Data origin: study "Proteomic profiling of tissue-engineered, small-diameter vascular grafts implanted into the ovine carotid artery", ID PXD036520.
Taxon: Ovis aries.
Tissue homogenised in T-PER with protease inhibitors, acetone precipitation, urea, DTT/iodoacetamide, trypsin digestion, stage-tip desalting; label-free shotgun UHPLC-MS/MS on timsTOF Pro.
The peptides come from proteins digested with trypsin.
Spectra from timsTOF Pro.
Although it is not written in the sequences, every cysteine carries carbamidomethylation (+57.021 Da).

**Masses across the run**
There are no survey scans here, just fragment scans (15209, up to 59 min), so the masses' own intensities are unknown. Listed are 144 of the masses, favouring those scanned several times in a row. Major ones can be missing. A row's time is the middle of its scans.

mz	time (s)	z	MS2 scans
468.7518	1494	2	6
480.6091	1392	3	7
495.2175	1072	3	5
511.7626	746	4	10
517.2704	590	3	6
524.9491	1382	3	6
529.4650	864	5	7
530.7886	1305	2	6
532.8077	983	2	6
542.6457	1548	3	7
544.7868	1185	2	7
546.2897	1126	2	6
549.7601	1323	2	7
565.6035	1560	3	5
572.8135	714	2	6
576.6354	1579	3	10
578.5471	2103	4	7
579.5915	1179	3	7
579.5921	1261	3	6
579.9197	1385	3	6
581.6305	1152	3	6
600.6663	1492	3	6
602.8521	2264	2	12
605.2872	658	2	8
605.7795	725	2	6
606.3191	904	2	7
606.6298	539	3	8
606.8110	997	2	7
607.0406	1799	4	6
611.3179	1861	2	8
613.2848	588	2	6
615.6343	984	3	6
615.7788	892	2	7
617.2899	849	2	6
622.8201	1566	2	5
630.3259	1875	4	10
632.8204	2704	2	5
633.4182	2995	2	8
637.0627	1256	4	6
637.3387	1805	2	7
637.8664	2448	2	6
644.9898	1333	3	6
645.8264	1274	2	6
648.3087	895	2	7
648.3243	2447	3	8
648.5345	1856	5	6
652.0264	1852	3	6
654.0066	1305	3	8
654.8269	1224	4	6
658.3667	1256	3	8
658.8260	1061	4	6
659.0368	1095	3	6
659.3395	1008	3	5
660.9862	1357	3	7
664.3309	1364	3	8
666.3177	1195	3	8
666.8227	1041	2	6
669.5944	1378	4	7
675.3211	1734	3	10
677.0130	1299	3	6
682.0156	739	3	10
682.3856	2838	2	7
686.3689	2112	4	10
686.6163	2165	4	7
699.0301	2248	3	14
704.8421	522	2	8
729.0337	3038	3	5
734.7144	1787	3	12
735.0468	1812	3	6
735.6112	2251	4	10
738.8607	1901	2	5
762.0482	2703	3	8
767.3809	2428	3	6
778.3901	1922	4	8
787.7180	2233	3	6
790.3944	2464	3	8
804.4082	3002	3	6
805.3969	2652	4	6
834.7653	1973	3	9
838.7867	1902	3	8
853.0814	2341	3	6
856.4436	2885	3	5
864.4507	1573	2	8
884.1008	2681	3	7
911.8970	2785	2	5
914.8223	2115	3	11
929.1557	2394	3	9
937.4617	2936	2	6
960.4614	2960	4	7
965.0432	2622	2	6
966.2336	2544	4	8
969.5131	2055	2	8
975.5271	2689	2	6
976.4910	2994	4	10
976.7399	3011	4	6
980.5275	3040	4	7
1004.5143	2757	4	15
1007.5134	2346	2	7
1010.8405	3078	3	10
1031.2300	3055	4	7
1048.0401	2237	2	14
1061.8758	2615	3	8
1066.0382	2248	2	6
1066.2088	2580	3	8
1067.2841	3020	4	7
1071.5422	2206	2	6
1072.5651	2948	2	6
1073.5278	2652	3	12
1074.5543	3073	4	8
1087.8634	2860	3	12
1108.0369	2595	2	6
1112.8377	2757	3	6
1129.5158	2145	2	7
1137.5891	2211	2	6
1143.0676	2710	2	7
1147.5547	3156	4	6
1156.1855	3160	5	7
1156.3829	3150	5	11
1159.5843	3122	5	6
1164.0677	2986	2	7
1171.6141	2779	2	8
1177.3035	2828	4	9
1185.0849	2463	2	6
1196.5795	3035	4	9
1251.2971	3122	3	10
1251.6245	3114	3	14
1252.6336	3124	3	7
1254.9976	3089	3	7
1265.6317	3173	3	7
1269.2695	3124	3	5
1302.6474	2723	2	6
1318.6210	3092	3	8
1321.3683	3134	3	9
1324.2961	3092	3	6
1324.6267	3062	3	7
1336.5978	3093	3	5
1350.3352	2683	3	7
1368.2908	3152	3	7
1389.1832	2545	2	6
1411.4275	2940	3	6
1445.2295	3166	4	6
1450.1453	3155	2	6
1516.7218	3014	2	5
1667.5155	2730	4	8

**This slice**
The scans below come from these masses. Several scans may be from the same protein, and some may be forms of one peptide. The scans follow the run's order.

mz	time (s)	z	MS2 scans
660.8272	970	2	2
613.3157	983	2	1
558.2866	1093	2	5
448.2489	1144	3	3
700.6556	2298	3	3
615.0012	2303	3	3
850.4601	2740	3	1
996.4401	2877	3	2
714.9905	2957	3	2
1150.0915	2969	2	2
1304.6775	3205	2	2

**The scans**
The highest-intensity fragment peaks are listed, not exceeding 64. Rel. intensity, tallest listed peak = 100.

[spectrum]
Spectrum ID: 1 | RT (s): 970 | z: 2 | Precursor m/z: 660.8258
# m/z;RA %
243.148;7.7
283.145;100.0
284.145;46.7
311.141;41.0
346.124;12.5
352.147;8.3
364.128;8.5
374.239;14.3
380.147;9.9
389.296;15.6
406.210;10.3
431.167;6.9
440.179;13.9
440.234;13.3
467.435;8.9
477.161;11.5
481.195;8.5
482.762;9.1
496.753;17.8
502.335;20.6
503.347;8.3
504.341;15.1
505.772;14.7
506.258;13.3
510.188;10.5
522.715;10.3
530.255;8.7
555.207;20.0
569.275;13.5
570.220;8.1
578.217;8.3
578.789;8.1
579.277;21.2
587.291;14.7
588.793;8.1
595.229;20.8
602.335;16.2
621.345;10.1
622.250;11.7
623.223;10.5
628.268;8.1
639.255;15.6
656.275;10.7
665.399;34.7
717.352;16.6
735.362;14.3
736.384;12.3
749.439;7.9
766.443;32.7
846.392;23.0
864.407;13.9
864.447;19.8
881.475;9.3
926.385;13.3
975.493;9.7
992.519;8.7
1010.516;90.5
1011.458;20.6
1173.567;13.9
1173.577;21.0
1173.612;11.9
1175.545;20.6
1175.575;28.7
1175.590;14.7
Interpretation: FYEDTYNKLK
Probability: 99%
Peak labels: {"502.335": "y4", "665.399": "y5", "766.443": "y6", "881.475": "y7", "1010.516": "y8", "1173.577": "y9", "587.291": "y9^2", "311.141": "b2", "440.179": "b3", "555.207": "b4", "864.447": "y7-17", "992.519": "y8-18", "496.753": "y8-18^2", "578.789": "y9-17^2", "522.715": "b8-17^2", "283.145": "a2", "346.124": "int. EDT", "380.147": "int. DTY", "406.210": "int. YNK"}

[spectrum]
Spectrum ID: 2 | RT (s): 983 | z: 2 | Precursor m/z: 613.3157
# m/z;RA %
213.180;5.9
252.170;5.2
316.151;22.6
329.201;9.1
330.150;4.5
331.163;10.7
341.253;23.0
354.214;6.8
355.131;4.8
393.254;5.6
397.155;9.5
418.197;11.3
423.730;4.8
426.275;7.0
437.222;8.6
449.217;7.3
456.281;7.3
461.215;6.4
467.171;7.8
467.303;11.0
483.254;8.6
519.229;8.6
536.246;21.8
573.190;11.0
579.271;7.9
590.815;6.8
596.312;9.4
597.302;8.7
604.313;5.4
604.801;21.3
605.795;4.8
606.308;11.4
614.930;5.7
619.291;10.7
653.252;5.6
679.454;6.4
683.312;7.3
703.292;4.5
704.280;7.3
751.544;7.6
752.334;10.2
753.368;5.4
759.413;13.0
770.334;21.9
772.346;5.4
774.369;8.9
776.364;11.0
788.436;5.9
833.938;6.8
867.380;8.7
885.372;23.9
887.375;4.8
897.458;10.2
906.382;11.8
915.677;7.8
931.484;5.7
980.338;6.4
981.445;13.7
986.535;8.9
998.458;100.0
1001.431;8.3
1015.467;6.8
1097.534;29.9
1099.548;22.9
Interpretation: KVLDSFSNGMK
Probability: 99%
Peak labels: {"449.217": "y4", "536.246": "y5", "683.312": "y6", "885.372": "y8", "998.458": "y9", "1097.534": "y10", "341.253": "b3", "456.281": "b4", "519.229": "y5-17", "752.334": "y7-18", "981.445": "y9-17", "759.413": "b7-18", "437.222": "b8-18^2", "604.313": "p-18^2", "604.801": "p-17^2", "316.151": "int. LDS"}

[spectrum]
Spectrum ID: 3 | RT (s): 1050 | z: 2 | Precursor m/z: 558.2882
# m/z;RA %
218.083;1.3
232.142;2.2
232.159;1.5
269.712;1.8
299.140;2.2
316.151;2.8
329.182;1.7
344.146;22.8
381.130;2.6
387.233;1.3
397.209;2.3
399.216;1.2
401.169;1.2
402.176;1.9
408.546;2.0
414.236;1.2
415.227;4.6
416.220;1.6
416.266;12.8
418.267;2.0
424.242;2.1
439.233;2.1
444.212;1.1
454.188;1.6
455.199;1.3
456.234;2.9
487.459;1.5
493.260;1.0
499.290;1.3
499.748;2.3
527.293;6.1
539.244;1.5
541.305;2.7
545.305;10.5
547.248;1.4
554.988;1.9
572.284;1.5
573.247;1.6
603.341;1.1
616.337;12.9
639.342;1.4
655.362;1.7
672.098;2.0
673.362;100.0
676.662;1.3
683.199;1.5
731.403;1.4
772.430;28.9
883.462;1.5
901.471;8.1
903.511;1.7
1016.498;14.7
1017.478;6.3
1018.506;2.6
Interpretation: VDEVGAEALGR
Probability: 99%
Peak labels: {"232.142": "y2", "416.266": "y4", "545.305": "y5", "616.337": "y6", "673.362": "y7", "772.430": "y8", "901.471": "y9", "1016.498": "y10", "344.146": "b3", "527.293": "y5-18", "655.362": "y7-18", "883.462": "y9-18", "499.748": "y10-18^2", "316.151": "a3", "401.169": "int. DEVG"}

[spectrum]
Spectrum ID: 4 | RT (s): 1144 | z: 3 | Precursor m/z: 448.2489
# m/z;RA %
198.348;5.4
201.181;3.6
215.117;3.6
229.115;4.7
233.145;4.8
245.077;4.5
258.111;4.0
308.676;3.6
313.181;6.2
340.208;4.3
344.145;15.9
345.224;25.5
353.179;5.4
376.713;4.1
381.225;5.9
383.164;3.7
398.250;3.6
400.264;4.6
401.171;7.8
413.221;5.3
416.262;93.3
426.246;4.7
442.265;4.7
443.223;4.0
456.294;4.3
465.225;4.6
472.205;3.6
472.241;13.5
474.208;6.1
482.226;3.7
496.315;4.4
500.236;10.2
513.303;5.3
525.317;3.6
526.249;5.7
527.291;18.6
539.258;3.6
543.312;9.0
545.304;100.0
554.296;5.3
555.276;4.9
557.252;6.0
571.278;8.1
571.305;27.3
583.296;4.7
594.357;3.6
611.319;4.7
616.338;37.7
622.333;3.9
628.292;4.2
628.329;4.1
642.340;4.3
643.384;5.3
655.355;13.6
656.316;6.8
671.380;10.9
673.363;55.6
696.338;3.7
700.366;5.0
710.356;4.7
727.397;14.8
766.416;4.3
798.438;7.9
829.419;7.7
Against scan 3, the neutral mass is about 227.16 Da heavier. Recurring here: that scan's y4, y5, y6 and y7. Shifted by that mass: that scan's b3 to 571.305 (b5 here).
Interpretation: VKVDEVGAEALGR
Probability: 99%
Peak labels: {"345.224": "y3", "416.262": "y4", "545.304": "y5", "616.338": "y6", "308.676": "y6^2", "673.363": "y7", "622.333": "y12^2", "442.265": "b4", "571.305": "b5", "727.397": "b7", "798.438": "b8", "215.117": "y2-17", "398.250": "y4-18", "527.291": "y5-18", "655.355": "y7-18", "500.236": "y10-17^2", "543.312": "a5", "245.077": "int. DE", "344.145": "int. VDE", "472.241": "int. KVDE"}

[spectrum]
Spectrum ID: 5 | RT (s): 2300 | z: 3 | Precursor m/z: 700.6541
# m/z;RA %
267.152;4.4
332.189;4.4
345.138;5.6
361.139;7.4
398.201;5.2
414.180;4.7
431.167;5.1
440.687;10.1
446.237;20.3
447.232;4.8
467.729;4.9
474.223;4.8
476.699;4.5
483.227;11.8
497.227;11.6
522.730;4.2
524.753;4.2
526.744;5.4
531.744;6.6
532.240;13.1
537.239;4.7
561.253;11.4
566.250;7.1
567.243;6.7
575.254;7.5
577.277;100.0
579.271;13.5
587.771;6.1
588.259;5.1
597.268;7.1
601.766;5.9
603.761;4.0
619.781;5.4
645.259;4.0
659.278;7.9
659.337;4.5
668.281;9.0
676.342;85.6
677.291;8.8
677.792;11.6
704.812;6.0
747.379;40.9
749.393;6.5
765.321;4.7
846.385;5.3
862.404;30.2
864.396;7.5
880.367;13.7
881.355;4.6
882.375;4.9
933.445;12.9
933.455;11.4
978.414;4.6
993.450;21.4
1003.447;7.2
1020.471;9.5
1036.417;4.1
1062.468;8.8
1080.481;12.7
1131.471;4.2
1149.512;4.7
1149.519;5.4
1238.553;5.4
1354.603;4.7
Interpretation: FFEHFGDLSSADAVMNNAK
Probability: 99%
Peak labels: {"332.189": "y3", "446.237": "y4", "577.277": "y5", "676.342": "y6", "747.379": "y7", "862.404": "y8", "933.445": "y9", "1020.471": "y10", "561.253": "b4", "765.321": "b6", "880.367": "b7", "440.687": "b7^2", "993.450": "b8", "497.227": "b8^2", "1080.481": "b9", "1238.553": "b11", "619.781": "b11^2", "677.291": "b12^2", "1003.447": "y10-17", "1062.468": "b9-18", "531.744": "b9-18^2", "1149.512": "b10-18", "575.254": "b10-18^2", "668.281": "b12-18^2", "267.152": "a2", "345.138": "int. SADA", "414.180": "int. FEH", "677.792": "b12^2 13C"}

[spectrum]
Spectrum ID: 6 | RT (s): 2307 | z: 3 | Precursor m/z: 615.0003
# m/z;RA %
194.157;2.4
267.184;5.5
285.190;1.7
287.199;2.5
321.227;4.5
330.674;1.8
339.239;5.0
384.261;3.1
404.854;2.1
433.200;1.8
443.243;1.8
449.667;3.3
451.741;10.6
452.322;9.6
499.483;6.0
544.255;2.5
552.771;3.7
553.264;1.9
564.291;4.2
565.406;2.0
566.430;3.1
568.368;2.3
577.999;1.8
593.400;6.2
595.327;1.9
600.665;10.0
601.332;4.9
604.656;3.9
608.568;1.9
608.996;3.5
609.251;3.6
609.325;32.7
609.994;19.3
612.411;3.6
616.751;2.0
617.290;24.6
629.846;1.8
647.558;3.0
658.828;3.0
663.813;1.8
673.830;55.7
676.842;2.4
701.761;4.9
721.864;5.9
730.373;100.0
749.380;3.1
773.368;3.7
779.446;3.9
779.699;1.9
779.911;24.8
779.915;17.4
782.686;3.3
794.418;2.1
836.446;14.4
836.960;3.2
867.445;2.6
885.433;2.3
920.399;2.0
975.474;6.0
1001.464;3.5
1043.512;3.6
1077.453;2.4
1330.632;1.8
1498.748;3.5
Interpretation: IAAKIAGLYNDSEPPRK
Probability: 70%
Peak labels: {"553.264": "y9^2", "673.830": "y12^2", "730.373": "y13^2", "794.418": "y14^2", "384.261": "b4", "568.368": "b6", "609.325": "b12^2", "544.255": "y9-18^2", "721.864": "y13-17^2", "608.996": "p-18^3"}

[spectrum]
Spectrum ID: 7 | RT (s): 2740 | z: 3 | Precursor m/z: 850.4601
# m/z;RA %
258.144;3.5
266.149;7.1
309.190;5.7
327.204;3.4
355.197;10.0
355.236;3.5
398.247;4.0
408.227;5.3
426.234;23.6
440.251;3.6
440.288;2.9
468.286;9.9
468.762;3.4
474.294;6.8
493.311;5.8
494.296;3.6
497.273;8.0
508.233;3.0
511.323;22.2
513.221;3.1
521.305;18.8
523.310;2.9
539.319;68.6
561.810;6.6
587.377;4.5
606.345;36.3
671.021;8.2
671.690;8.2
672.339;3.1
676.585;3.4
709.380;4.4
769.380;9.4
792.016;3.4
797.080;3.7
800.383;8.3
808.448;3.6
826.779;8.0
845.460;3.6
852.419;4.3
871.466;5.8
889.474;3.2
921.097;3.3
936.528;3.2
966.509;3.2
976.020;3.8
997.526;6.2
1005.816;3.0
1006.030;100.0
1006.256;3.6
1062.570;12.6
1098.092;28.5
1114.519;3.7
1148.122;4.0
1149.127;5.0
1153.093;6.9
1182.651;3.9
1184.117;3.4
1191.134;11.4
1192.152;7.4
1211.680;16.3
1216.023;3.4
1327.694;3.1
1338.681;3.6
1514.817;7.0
Interpretation: APSVALPTAQVSTDPGHFSVLLDVK
Probability: 90%
Peak labels: {"474.294": "y4", "587.377": "y5", "1211.680": "y11", "606.345": "y11^2", "871.466": "y16^2", "1006.030": "y19^2", "1062.570": "y20^2", "1098.092": "y21^2", "1191.134": "y23^2", "826.779": "y24^3", "355.197": "b4", "426.234": "b5", "539.319": "b6", "808.448": "b9", "936.528": "b10", "1338.681": "b14", "997.526": "y19-17^2", "408.227": "b5-18", "521.305": "b6-18", "327.204": "a4", "511.323": "a6", "258.144": "int. SVA", "468.286": "int. PSVAL", "497.273": "int. PTAQV"}

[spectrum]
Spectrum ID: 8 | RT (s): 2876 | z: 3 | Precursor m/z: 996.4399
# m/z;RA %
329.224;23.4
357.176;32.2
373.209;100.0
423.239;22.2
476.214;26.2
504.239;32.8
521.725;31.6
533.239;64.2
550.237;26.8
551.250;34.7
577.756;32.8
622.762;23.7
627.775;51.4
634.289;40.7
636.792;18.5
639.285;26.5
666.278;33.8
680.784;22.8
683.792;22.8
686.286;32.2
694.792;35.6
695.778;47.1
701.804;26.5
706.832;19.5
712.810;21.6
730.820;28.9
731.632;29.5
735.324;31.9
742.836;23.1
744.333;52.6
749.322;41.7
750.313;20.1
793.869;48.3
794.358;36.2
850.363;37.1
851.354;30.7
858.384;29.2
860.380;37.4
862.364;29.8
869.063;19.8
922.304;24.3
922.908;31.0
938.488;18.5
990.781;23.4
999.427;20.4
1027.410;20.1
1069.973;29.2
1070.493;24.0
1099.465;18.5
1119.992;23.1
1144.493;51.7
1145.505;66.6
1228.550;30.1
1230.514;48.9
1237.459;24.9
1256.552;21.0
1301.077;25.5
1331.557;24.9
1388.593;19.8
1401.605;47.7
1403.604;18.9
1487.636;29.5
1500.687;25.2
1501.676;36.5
Interpretation: AIHTALDCCGMTGVVEQFFTDTCPEK
Probability: 99%
Peak labels: {"373.209": "y3", "533.239": "y4", "634.289": "y5", "749.322": "y6", "850.363": "y7", "1144.493": "y9", "636.792": "y10^2", "1401.605": "y11", "1500.687": "y12", "423.239": "b4", "521.725": "b9^2", "1099.465": "b10", "550.237": "b10^2", "1230.514": "b11", "1331.557": "b12", "666.278": "b12^2", "1388.593": "b13", "694.792": "b13^2", "1487.636": "b14", "744.333": "b14^2", "793.869": "b15^2", "858.384": "b16^2", "1119.992": "b20^2", "627.775": "y10-18^2", "735.324": "b14-18^2", "990.781": "p-17^3", "357.176": "int. VEQ", "1145.505": "y9 13C"}

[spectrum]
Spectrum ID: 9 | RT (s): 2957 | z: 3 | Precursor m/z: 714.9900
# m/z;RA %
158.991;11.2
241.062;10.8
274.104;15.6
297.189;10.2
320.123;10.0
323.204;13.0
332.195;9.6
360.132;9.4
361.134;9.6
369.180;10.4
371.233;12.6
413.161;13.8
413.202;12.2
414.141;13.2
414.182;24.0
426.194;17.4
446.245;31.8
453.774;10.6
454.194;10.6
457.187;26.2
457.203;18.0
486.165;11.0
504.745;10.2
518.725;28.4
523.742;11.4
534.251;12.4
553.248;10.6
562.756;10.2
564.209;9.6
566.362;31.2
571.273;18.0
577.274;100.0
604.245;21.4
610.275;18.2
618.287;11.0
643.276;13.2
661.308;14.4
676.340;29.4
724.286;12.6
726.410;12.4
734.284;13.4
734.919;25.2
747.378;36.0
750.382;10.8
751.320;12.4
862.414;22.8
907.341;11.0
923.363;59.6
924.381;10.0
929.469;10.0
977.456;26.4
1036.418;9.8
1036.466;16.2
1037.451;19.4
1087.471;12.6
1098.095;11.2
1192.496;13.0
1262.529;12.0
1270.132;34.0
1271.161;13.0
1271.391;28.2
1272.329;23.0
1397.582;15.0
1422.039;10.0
Relative to scan 5, this peptide measures about 43.01 Da heavier. The peaks in common include that scan's y3, y4, y5, y6, y7 and y8. Shifted by that mass, divided by the ion's charge: that scan's b7 to 923.363, b8 to 1036.466, b8^2 to 518.725.
Interpretation: [Carbamyl]-FFEHFGDLSSADAVMNNAK
Probability: 80%
Peak labels: {"332.195": "y3", "446.245": "y4", "577.274": "y5", "676.340": "y6", "747.378": "y7", "862.414": "y8", "604.245": "b4", "751.320": "b5", "923.363": "b7", "1036.466": "b8", "518.725": "b8^2", "553.248": "b9-18^2", "1192.496": "b10-18", "274.104": "int. SAD", "320.123": "int. FGD", "360.132": "int. MNN", "361.134": "int. SSAD"}

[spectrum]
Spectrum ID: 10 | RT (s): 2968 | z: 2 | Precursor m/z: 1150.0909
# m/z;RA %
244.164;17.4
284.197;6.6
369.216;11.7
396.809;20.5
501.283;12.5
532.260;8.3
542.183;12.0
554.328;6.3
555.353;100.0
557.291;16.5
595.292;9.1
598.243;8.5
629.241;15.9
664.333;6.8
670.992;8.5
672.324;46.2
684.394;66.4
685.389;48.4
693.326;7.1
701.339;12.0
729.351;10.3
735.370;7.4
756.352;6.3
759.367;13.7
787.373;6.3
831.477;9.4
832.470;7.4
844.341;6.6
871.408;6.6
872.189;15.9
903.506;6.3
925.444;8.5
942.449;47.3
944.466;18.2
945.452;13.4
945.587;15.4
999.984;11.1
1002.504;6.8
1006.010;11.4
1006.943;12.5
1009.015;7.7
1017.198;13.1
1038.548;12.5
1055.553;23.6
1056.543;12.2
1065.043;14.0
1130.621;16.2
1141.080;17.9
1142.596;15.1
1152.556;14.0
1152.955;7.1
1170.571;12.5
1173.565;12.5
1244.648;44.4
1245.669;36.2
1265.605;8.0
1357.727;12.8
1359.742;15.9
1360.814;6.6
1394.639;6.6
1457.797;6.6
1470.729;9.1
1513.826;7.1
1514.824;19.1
Interpretation: LGLESGDGGGVIDLNAFEPTLPK
Probability: 99%
Peak labels: {"244.164": "y2", "555.353": "y5", "684.394": "y6", "831.477": "y7", "1244.648": "y11", "1357.727": "y12", "1513.826": "y14", "1065.043": "y21^2", "284.197": "b3", "557.291": "b6", "672.324": "b7", "729.351": "b8", "942.449": "b11", "1055.553": "b12", "1170.571": "b13", "999.984": "y20-17^2", "1056.543": "y21-17^2", "1152.556": "b13-18", "1141.080": "p-18^2"}

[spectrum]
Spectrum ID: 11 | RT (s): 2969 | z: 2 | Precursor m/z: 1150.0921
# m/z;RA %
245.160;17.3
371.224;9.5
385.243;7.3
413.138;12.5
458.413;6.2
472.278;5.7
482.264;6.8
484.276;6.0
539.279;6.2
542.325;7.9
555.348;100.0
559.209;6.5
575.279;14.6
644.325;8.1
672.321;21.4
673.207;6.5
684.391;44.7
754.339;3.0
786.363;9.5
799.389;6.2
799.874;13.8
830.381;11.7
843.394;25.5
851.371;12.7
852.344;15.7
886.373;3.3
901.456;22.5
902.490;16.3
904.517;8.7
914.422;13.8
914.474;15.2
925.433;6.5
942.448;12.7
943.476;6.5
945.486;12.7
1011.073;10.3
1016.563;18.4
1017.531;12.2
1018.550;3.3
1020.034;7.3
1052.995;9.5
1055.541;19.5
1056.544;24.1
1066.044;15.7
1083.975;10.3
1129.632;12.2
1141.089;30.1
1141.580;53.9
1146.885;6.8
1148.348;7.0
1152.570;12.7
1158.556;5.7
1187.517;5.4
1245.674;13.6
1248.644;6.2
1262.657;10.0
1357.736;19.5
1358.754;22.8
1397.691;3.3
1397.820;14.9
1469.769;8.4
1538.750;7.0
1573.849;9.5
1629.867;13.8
Same precursor as scan 10 and at about the same time. Recurring here: that scan's b7, b11, b12, y5, y6 and y12.
Interpretation: LGLESGDGGGVIDLNAFEPTLPK
Probability: 90%
Peak labels: {"555.348": "y5", "684.391": "y6", "902.490": "y8", "1129.632": "y10", "1357.736": "y12", "672.321": "b7", "786.363": "b9", "843.394": "b10", "942.448": "b11", "1055.541": "b12", "1397.691": "b15", "1056.544": "y21-17^2", "482.264": "b5-18", "539.279": "b6-18", "1152.570": "b13-18", "644.325": "a7", "1141.089": "p-18^2", "1141.580": "p-17^2"}

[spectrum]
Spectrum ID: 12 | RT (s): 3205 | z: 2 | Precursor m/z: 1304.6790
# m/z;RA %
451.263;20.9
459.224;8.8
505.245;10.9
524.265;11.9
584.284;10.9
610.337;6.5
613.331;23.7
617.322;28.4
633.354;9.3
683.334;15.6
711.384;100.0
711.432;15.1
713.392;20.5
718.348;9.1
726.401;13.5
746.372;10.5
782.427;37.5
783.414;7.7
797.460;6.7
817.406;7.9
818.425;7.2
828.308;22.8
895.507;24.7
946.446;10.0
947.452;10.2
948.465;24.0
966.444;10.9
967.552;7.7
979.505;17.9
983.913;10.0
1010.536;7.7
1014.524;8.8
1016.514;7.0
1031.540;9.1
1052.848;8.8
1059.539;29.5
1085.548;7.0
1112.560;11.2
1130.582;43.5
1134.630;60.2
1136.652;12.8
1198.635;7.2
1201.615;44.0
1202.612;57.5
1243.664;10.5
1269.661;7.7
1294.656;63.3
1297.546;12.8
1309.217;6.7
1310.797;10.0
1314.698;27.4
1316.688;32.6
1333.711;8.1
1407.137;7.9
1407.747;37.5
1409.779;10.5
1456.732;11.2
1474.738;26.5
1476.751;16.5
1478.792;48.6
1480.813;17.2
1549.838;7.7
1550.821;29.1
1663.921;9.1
Interpretation: FGEGLLEAELAALCPAALAPYYLR
Probability: 99%
Peak labels: {"451.263": "y3", "711.384": "y5", "782.427": "y6", "895.507": "y7", "1134.630": "y10", "1294.656": "y11", "1407.747": "y12", "1478.792": "y13", "1549.838": "y14", "1202.612": "y22^2", "617.322": "b6", "746.372": "b7", "817.406": "b8", "946.446": "b9", "1059.539": "b10", "1130.582": "b11", "1201.615": "b12", "1314.698": "b13", "1474.738": "b14", "1112.560": "b11-18", "1456.732": "b14-18", "1031.540": "a10", "947.452": "b9 13C"}

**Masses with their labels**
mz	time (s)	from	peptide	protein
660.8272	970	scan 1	FYEDTYNKLK	CD9 antigen (A0A836D5M0)
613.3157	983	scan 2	KVLDSFSNGMK	HBB (or a close relative)
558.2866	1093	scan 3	VDEVGAEALGR	HBB (or a close relative)
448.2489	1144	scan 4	VKVDEVGAEALGR	HBB (or a close relative)
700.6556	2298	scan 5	FFEHFGDLSSADAVMNNAK	a variant or close relative of HBB
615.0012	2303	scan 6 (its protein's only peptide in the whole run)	IAAKIAGLYNDSEPPRK (uncertain)	SAGA-associated factor 29 (A0A835ZPU4), if the peptide is right (rests on one peptide)
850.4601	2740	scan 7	APSVALPTAQVSTDPGHFSVLLDVK	HSPB6
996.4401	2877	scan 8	AIHTALDCCGMTGVVEQFFTDTCPEK	CD9 antigen (A0A836D5M0)
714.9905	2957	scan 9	[Carbamyl]-FFEHFGDLSSADAVMNNAK (uncertain)	a variant or close relative of HBB, if the peptide is right
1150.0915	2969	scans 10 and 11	LGLESGDGGGVIDLNAFEPTLPK	FAHD2A
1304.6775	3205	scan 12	FGEGLLEAELAALCPAALAPYYLR	HSPB6

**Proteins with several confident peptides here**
- Scans 1 and 8: 2 peptides of CD9 antigen (JEQ12_015043, A0A836D5M0). These scans cover residues 214-223 and 235-260 of its 318 residues.
- Scans 2, 3, 4 and 5: 4 peptides of Hemoglobin subunit beta (HBB, P02075) or of its close relatives. Scan 9 may belong here too.
- Scans 7 and 12: 2 peptides of Heat shock protein family B (small) member 6 (HSPB6, A0AC11C6K2). These scans cover residues 89-137 of its 220 residues.